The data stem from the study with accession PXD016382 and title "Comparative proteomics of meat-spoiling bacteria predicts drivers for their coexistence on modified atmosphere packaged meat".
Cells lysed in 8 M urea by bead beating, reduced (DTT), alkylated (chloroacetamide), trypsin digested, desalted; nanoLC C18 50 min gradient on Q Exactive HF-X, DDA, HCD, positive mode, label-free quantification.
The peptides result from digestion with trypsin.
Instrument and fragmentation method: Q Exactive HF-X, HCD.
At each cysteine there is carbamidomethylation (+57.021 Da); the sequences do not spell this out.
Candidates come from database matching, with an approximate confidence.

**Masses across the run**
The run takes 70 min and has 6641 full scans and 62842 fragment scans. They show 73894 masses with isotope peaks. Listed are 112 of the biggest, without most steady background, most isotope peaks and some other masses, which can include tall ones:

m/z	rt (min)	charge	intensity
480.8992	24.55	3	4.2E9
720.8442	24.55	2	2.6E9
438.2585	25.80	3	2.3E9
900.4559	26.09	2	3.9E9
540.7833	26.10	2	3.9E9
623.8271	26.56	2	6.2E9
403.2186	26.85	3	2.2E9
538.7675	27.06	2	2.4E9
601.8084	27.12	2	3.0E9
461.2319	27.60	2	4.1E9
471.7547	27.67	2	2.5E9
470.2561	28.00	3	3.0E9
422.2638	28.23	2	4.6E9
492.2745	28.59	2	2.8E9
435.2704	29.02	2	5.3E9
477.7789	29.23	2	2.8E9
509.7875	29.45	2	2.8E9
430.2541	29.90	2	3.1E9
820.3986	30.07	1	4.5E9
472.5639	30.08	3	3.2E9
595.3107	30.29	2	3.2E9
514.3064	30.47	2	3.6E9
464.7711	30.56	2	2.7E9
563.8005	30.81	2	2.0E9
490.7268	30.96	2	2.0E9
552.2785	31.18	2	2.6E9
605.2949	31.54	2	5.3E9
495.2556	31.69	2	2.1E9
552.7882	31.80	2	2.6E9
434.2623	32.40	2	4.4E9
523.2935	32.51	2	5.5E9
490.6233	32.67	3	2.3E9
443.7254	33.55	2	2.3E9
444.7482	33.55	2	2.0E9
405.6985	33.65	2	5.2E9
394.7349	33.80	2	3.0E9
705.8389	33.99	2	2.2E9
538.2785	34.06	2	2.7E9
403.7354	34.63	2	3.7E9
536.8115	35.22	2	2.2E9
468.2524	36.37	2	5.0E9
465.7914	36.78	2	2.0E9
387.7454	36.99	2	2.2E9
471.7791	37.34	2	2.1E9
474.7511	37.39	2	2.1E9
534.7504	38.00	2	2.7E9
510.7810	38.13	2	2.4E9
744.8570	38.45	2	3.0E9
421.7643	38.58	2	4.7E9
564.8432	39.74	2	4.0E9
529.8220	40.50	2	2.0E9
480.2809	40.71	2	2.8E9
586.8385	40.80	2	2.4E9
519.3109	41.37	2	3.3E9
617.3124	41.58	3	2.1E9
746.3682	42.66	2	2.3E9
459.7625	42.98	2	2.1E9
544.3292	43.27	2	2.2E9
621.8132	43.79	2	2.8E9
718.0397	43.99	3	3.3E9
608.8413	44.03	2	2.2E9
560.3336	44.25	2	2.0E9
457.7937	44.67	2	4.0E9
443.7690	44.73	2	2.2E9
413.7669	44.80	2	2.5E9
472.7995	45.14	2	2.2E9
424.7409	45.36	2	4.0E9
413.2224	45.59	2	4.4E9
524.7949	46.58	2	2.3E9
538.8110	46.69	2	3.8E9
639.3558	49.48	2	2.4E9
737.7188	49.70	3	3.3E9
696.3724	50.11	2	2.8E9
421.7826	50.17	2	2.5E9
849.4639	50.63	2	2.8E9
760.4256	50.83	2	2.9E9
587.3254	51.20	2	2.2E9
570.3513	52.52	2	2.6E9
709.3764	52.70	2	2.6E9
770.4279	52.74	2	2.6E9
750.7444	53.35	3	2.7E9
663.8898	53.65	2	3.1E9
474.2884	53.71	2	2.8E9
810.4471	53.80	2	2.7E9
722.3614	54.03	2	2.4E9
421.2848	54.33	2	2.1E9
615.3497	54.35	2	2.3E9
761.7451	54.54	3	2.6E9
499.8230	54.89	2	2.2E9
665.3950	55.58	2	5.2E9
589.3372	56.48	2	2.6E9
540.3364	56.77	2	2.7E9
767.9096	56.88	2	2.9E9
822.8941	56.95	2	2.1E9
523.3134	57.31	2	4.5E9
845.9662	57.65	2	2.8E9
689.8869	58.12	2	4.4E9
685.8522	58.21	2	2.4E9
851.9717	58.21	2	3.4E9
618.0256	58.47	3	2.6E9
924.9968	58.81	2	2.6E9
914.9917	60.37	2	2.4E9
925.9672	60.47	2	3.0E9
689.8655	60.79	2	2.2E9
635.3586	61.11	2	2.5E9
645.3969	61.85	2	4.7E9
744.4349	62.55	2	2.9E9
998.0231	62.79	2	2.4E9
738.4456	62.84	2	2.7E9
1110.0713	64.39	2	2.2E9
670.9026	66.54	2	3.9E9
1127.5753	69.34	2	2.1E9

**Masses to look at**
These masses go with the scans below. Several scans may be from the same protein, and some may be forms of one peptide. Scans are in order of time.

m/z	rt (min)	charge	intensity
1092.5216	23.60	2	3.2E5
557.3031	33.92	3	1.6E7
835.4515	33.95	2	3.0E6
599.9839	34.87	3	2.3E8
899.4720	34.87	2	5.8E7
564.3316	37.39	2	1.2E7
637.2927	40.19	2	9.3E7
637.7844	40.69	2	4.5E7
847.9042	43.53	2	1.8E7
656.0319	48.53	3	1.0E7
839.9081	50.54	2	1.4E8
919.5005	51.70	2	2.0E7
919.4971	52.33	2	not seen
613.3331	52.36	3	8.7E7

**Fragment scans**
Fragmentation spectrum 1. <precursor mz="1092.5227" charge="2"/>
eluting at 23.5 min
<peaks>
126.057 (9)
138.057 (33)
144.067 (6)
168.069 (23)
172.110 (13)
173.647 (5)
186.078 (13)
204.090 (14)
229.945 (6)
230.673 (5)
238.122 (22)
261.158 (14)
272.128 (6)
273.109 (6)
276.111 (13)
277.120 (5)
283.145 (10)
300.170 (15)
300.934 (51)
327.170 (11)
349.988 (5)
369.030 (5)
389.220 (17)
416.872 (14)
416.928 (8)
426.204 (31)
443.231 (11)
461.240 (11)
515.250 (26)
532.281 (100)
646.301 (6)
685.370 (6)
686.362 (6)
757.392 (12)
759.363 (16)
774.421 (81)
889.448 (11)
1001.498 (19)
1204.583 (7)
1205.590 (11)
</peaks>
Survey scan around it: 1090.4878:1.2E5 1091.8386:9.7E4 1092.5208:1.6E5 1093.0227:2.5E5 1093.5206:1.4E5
Sequence: unknown

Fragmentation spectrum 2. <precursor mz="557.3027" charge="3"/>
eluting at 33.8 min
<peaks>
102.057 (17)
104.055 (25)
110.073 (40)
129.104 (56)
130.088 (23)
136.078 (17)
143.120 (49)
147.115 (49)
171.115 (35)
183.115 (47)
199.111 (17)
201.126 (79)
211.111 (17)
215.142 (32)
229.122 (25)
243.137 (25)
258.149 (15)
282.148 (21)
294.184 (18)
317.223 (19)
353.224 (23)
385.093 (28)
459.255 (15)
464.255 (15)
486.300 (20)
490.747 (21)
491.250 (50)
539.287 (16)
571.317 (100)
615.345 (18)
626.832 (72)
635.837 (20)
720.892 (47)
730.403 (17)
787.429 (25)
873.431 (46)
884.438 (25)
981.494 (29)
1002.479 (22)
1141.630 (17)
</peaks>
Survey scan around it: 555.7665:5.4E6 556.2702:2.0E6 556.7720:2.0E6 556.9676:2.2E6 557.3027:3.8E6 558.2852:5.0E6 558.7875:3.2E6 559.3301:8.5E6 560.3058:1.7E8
Sequence: EVAVEPEKTEAPIEK at M+1
Chance of being right: 90%
Interpreted peaks:
| m/z | ion |
|---|---|
| 102.057 | a1 |
| 129.104 | y1-H2O |
| 130.088 | y1-NH3 |
| 143.120 | int. VA-CO |
| 147.115 | y1 |
| 171.115 | int. VA |
| 201.126 | a2 |
| 211.111 | b2-H2O |
| 215.142 | int. IE-CO |
| 229.122 | b2 |
| 243.137 | int. IE |
| 258.149 | y2-H2O |
| 282.148 | b3-H2O |
| 486.300 | y4 |
| 571.317 | y10 2+ |
| 626.832 | y11-H2O 2+ |
| 635.837 | y11 2+ |
| 720.892 | y13 2+ |
| 787.429 | y7 |
| 1141.630 | y10 |

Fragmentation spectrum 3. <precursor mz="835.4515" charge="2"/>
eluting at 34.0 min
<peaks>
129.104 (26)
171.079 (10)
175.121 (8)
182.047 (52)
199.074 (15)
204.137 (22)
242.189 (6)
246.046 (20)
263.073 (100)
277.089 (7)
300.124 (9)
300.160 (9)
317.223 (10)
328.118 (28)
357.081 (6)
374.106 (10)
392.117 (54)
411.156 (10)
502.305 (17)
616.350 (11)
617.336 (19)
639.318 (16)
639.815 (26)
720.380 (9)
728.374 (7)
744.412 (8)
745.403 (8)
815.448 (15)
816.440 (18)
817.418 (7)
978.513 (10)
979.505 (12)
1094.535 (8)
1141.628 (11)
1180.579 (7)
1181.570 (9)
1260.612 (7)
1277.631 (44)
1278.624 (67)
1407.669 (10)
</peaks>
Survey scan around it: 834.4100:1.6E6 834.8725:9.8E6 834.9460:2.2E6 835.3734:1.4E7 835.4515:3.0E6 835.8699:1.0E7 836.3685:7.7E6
Sequence: EVAVEPEKTEAPIEK at M+1
Chance of being right: 35%
Other candidates: something unlisted, 65%
Interpreted peaks:
| m/z | ion |
|---|---|
| 300.160 | b3 |
| 1094.535 | b10-H2O |
| 1141.628 | y10 |

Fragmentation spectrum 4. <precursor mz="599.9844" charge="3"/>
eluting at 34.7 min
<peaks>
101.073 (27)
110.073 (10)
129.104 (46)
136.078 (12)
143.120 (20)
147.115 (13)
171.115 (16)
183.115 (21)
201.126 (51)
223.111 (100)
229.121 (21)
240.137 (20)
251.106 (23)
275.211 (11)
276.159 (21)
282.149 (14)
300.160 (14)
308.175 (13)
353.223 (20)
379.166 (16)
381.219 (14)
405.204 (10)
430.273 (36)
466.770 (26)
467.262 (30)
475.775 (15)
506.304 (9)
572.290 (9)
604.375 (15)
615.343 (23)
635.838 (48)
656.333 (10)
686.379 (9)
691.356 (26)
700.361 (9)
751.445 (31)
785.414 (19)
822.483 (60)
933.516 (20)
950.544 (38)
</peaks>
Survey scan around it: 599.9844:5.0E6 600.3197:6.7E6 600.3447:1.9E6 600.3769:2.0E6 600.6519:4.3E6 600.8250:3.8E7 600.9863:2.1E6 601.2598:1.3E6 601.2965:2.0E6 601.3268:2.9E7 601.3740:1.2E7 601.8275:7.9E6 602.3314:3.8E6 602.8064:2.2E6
Sequence: EVAVEPEKTEAPIEKE
Chance of being right: 99%
Interpreted peaks:
| m/z | ion |
|---|---|
| 201.126 | a2 |
| 229.121 | b2 |
| 276.159 | y2 |
| 282.149 | b3-H2O |
| 300.160 | b3 |
| 308.175 | y5 2+ |
| 381.219 | b4-H2O |
| 405.204 | y3 |
| 615.343 | y5 |
| 635.838 | y11 2+ |
| 656.333 | int. PEKTEA |
| 686.379 | y6 |
| 691.356 | y12-H2O 2+ |
| 700.361 | y12 2+ |
| 785.414 | y14 2+ |
Likely also present: SYQAFSEIKK (2+), giving y1 147.115, b2 251.106, y2 275.211, b3 379.166, y5 604.375, y6 751.445, y7 822.483, y8 950.544

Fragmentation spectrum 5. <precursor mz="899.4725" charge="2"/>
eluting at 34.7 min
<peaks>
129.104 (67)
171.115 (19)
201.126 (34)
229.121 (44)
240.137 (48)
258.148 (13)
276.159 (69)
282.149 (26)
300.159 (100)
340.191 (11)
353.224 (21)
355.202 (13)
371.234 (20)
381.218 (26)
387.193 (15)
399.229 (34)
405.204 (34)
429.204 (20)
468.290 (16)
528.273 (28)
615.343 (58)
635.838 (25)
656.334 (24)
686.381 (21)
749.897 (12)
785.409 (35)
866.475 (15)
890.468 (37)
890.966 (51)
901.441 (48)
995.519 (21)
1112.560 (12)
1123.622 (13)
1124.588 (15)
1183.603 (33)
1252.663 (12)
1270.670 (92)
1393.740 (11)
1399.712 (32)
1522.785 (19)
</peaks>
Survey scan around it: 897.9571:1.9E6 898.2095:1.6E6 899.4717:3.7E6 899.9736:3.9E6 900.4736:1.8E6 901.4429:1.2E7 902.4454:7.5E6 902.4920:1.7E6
The same neutral mass as scan 4, in a different charge state and at about the same time. Recurring here: scan 4's b2, b3, y2, y3, y5, y6, y11 2+ and y14 2+.
Sequence: EVAVEPEKTEAPIEKE
Chance of being right: 99%
Interpreted peaks:
| m/z | ion |
|---|---|
| 171.115 | int. VA |
| 201.126 | a2 |
| 229.121 | b2 |
| 258.148 | y2-H2O |
| 276.159 | y2 |
| 282.149 | b3-H2O |
| 300.159 | b3 |
| 340.191 | int. PIE |
| 355.202 | int. PEK |
| 371.234 | a4 |
| 381.218 | b4-H2O |
| 387.193 | y3-H2O |
| 399.229 | b4 |
| 405.204 | y3 |
| 468.290 | int. PIEK |
| 528.273 | b5 |
| 615.343 | y5 |
| 635.838 | y11 2+ |
| 656.334 | int. PEKTEA |
| 686.381 | y6 |
| 749.897 | y13 2+ |
| 785.409 | y14 2+ |
| 890.468 | parent-H2O 2+ |
| 890.966 | parent-NH3 2+ |
| 1112.560 | b10 |
| 1183.603 | b11 |
| 1252.663 | y11-H2O |
| 1270.670 | y11 |
| 1393.740 | b13 |
| 1399.712 | y12 |
| 1522.785 | b14 |

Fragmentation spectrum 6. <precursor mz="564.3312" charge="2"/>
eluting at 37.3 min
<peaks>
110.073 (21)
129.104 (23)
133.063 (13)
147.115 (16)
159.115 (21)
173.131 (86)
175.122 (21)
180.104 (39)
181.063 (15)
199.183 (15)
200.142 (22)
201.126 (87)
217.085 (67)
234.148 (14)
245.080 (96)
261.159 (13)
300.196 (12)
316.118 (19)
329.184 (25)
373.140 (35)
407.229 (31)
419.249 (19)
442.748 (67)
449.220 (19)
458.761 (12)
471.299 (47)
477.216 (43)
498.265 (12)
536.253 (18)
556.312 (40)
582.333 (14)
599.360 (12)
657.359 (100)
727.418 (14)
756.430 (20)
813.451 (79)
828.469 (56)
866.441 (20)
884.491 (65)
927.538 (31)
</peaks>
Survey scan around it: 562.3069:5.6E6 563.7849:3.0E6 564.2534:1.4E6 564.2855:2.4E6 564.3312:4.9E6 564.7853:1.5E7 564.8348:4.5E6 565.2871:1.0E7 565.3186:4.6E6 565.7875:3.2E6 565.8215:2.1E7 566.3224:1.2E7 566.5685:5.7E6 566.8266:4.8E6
Sequence: no reliable match

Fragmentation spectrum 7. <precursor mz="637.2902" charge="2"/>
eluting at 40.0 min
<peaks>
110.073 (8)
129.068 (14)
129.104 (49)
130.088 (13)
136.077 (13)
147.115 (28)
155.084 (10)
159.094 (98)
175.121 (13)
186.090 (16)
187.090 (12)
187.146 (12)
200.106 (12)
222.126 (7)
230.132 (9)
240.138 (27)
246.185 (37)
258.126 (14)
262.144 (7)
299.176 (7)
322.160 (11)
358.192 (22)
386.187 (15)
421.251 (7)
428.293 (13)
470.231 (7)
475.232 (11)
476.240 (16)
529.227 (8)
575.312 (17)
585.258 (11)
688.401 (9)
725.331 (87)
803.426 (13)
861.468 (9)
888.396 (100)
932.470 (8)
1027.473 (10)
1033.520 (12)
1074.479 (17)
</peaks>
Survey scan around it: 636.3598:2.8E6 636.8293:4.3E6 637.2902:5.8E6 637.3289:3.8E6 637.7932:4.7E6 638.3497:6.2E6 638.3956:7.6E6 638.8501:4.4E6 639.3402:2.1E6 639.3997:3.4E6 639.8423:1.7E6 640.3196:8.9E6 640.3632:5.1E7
Sequence: AGAWYSYNGER
Chance of being right: 99%
Interpreted peaks:
| m/z | ion |
|---|---|
| 129.068 | b2 |
| 136.077 | imm Y |
| 159.094 | imm W |
| 175.121 | y1 |
| 200.106 | b3 |
| 230.132 | int. AW-CO |
| 258.126 | int. AW |
| 358.192 | a4 |
| 386.187 | b4 |
| 475.232 | y4 |
| 529.227 | y8-NH3 2+ |
| 725.331 | y6 |
| 888.396 | y7 |
| 1074.479 | y8 |

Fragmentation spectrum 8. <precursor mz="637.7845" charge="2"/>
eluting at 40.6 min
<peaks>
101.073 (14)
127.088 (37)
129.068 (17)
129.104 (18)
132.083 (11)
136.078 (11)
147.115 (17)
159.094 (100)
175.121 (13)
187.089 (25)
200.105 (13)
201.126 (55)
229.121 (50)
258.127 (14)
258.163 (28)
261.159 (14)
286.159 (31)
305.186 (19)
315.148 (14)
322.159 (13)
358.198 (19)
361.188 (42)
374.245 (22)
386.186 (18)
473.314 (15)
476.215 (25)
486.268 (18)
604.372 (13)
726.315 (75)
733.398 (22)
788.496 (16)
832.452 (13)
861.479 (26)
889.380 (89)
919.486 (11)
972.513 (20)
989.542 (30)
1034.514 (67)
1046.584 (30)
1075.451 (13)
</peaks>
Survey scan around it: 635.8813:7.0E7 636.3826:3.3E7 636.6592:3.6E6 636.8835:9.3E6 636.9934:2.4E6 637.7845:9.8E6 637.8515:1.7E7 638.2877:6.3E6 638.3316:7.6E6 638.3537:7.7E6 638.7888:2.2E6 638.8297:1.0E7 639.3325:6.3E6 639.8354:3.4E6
Relative to scan 7, this peptide measures about 0.99 Da heavier. Shared peaks include that scan's b2, b3, b4 and y1. Shifted by that mass: scan 7's y4 to 476.215, y6 to 726.315, y7 to 889.380, y8 to 1075.451.
Sequence: AGAWYSYN(+0.98)GER
Chance of being right: 99%
Interpreted peaks:
| m/z | ion |
|---|---|
| 101.073 | a2 |
| 129.068 | b2 |
| 136.078 | imm Y |
| 159.094 | imm W |
| 175.121 | y1 |
| 200.105 | b3 |
| 286.159 | y2-H2O |
| 315.148 | int. GAW |
| 361.188 | y3 |
| 386.186 | b4 |
| 476.215 | y4 |
| 726.315 | y6 |
| 889.380 | y7 |
| 1075.451 | y8 |

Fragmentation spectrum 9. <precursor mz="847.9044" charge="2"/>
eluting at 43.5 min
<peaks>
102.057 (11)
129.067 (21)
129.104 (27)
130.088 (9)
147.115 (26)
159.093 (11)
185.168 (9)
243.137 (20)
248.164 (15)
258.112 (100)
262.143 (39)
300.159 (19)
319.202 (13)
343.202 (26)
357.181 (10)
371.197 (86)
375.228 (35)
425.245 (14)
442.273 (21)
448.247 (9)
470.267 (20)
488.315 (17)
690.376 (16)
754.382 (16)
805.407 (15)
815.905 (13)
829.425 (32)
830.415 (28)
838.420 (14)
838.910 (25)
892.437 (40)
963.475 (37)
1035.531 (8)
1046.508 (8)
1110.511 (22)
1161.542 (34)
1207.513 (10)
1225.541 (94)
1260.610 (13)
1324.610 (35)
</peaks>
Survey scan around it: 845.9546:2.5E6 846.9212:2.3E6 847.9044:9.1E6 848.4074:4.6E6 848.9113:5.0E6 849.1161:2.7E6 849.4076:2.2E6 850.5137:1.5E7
Sequence: AGELVDM(+15.99)ASDSDIIDK
Chance of being right: 99%
Interpreted peaks:
| m/z | ion |
|---|---|
| 102.057 | imm E |
| 129.067 | b2 |
| 129.104 | y1-H2O |
| 130.088 | y1-NH3 |
| 147.115 | y1 |
| 243.137 | int. EL |
| 258.112 | b3 |
| 262.143 | y2 |
| 300.159 | int. GEL |
| 343.202 | a4 |
| 371.197 | b4 |
| 375.228 | y3 |
| 442.273 | a5 |
| 470.267 | b5 |
| 488.315 | y4 |
| 690.376 | y6 |
| 805.407 | y7 |
| 815.905 | parent-CH4SO 2+ |
| 892.437 | y8 |
| 963.475 | y9 |
| 1046.508 | y10-CH4SO |
| 1110.511 | y10 |
| 1161.542 | y11-CH4SO |
| 1225.541 | y11 |
| 1260.610 | y12-CH4SO |
| 1324.610 | y12 |

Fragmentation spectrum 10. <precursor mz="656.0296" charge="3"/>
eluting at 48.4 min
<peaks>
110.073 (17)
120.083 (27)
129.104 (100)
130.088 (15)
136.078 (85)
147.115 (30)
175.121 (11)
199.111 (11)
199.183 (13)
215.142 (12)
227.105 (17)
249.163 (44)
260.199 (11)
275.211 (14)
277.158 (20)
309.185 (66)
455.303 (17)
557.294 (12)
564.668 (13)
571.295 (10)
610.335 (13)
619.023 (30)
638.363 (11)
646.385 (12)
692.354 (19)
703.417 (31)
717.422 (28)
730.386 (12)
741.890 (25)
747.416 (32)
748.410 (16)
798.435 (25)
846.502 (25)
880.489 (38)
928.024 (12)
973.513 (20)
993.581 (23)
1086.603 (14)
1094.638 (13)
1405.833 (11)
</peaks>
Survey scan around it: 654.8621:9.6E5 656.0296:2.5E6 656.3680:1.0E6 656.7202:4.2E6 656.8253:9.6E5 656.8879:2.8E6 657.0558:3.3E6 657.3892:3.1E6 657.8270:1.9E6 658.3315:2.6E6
Sequence: KYLLDNPELYAEIEKK
Chance of being right: 90%
Interpreted peaks:
| m/z | ion |
|---|---|
| 129.104 | y1-H2O |
| 130.088 | y1-NH3 |
| 136.078 | imm Y |
| 147.115 | y1 |
| 275.211 | y2 |
| 610.335 | y10 2+ |
| 646.385 | y5 |
| 717.422 | y6 |
| 730.386 | b6-NH3 |
| 747.416 | b6 |
| 880.489 | y7 |
| 973.513 | b8 |
| 993.581 | y8 |
| 1086.603 | b9 |

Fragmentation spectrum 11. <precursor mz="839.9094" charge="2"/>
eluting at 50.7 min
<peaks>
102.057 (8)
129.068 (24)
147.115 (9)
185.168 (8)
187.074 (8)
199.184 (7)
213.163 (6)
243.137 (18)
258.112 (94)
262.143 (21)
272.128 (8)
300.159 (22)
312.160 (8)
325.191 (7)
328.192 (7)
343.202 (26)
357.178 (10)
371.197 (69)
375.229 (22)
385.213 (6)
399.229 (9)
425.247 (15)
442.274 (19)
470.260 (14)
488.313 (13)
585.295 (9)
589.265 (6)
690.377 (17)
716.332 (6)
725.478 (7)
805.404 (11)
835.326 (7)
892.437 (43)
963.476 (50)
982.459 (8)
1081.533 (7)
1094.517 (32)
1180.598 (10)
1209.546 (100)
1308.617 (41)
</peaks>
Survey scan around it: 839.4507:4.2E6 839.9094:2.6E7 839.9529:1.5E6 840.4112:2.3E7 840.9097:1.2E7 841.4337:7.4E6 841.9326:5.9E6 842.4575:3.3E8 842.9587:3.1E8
Against scan 9, the neutral mass is about 15.99 Da lighter. The peaks in common include scan 9's y1, y2, y3, y4, y6, y7, y8 and y9. Moved by the same mass: scan 9's y10 to 1094.517, y11 to 1209.546, y12 to 1308.617.
Sequence: AGELVDMASDSDIIDK
Chance of being right: 99%
Interpreted peaks:
| m/z | ion |
|---|---|
| 102.057 | imm E |
| 129.068 | b2 |
| 147.115 | y1 |
| 185.168 | int. LV-CO |
| 187.074 | int. GE |
| 213.163 | int. LV |
| 243.137 | int. EL |
| 258.112 | b3 |
| 262.143 | y2 |
| 300.159 | int. GEL |
| 328.192 | int. LVD |
| 343.202 | a4 |
| 371.197 | b4 |
| 375.229 | y3 |
| 399.229 | int. GELV |
| 488.313 | y4 |
| 585.295 | b6 |
| 690.377 | y6 |
| 716.332 | b7 |
| 805.404 | y7 |
| 892.437 | y8 |
| 963.476 | y9 |
| 1094.517 | y10 |
| 1209.546 | y11 |
| 1308.617 | y12 |

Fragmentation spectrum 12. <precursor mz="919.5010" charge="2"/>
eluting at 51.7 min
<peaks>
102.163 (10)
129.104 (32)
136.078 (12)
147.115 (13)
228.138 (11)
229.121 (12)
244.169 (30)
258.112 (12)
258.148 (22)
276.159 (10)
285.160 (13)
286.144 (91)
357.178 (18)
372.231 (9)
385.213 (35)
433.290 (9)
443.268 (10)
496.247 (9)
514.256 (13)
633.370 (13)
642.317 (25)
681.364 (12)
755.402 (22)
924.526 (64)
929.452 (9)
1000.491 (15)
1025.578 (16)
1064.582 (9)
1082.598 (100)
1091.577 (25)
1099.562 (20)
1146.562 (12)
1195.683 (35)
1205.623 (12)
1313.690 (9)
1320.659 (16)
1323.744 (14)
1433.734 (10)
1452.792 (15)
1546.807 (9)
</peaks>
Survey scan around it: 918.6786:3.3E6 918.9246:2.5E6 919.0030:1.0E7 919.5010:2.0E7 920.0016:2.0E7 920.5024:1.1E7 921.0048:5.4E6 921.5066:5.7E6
Sequence: KYLLDNPELYAEIEK
Chance of being right: 90%
Interpreted peaks:
| m/z | ion |
|---|---|
| 129.104 | y1-H2O |
| 136.078 | imm Y |
| 147.115 | y1 |
| 258.148 | y2-H2O |
| 276.159 | y2 |
| 633.370 | b5 |
| 1091.577 | y9 |
| 1205.623 | y10 |
| 1320.659 | y11 |
| 1433.734 | y12 |
Likely also present: DGLVEQIGTPAELAAQPK (2+), giving y2 244.169, b3 286.144, y3 372.231, b4 385.213, y4 443.268, b5 514.256, b6 642.317, b7 755.402, y9 924.526, y10 1025.578, y11 1082.598, y12 1195.683, y13 1323.744, y14 1452.792

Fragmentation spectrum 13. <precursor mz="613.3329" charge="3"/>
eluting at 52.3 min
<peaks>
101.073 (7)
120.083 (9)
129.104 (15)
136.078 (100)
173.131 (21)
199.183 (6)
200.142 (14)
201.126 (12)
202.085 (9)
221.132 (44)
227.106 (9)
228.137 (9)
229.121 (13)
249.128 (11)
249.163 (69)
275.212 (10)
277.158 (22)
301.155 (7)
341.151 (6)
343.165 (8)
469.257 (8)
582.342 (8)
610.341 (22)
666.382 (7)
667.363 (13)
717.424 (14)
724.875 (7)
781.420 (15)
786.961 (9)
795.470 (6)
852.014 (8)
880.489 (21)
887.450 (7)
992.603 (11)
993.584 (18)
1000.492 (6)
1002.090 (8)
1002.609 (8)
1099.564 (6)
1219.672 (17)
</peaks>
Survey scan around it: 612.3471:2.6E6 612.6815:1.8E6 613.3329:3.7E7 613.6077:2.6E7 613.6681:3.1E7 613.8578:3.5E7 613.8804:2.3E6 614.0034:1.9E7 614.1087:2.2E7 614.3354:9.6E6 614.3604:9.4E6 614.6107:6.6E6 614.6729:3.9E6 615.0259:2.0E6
Relative to scan 10, this peptide measures about 128.09 Da lighter. Recurring here: scan 10's y2, y6, y7, y8 and y10 2+.
Sequence: YLLDNPELYAEIEKK
Chance of being right: 99%
Interpreted peaks:
| m/z | ion |
|---|---|
| 129.104 | y1-H2O |
| 136.078 | imm Y |
| 201.126 | int. LD-CO |
| 227.106 | int. PE |
| 229.121 | int. LD |
| 249.163 | a2 |
| 275.212 | y2 |
| 277.158 | b2 |
| 341.151 | int. NPE |
| 343.165 | int. LDN |
| 610.341 | y10 2+ |
| 667.363 | y11 2+ |
| 717.424 | y6 |
| 724.875 | y12 2+ |
| 781.420 | y13 2+ |
| 880.489 | y7 |
| 993.584 | y8 |
| 1219.672 | y10 |

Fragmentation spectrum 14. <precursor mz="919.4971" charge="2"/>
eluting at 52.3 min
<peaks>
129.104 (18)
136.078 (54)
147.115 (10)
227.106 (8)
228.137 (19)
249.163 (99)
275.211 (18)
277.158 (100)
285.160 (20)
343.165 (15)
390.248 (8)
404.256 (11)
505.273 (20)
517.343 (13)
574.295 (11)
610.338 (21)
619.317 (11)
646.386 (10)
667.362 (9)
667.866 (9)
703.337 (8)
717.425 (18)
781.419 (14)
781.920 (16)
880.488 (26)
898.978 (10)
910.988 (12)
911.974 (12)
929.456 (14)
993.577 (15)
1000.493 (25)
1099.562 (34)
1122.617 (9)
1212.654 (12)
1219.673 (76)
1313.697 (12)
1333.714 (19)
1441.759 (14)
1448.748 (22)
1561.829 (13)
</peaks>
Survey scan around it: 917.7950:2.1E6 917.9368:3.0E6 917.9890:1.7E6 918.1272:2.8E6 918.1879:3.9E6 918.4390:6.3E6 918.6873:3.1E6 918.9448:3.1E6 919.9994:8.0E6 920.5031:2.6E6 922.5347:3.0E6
The same neutral mass as scan 13, at another charge and at about the same time. Recurring here: scan 13's y2, y6, y7, y8, y10, y10 2+, y11 2+ and y13 2+.
Sequence: YLLDNPELYAEIEKK
Chance of being right: 99%
Interpreted peaks:
| m/z | ion |
|---|---|
| 129.104 | y1-H2O |
| 136.078 | imm Y |
| 147.115 | y1 |
| 227.106 | int. PE |
| 249.163 | a2 |
| 275.211 | y2 |
| 277.158 | b2 |
| 343.165 | int. LDN |
| 390.248 | b3 |
| 404.256 | y3 |
| 505.273 | b4 |
| 517.343 | y4 |
| 574.295 | int. PELYA |
| 610.338 | y10 2+ |
| 619.317 | b5 |
| 646.386 | y5 |
| 667.362 | y11 2+ |
| 667.866 | y11 2+ isotope |
| 703.337 | int. PELYAE |
| 717.425 | y6 |
| 781.419 | y13 2+ |
| 781.920 | y13 2+ isotope |
| 880.488 | y7 |
| 910.988 | parent-NH3 2+ |
| 993.577 | y8 |
| 1122.617 | y9 |
| 1219.673 | y10 |
| 1333.714 | y11 |
| 1448.748 | y12 |
| 1561.829 | y13 |

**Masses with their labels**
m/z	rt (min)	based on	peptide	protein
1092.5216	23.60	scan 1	unknown	-
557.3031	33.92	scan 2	EVAVEPEKTEAPIEK at M+1	recA
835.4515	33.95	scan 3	EVAVEPEKTEAPIEK at M+1 (only a guess)	recA, if the peptide is right
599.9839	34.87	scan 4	EVAVEPEKTEAPIEKE	recA
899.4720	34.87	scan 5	EVAVEPEKTEAPIEKE	recA
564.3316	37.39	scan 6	unknown	-
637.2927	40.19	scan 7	AGAWYSYNGER	recA
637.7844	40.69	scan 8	AGAWYSYN(+0.98)GER	recA
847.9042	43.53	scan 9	AGELVDM(+15.99)ASDSDIIDK	recA
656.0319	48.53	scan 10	KYLLDNPELYAEIEKK	recA
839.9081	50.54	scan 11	AGELVDMASDSDIIDK	recA
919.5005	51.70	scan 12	KYLLDNPELYAEIEK	recA
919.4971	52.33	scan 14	YLLDNPELYAEIEKK	recA
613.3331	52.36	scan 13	YLLDNPELYAEIEKK	recA

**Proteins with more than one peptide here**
- Scans 2, 4, 5, 7, 8, 9, 10, 11, 12, 13 and 14: 7 peptides of Protein RecA (recA, A0AAW9JZW8). These scans cover residues 270-296, 306-321 and 330-345 of its 345 residues. Scan 3 may belong here too.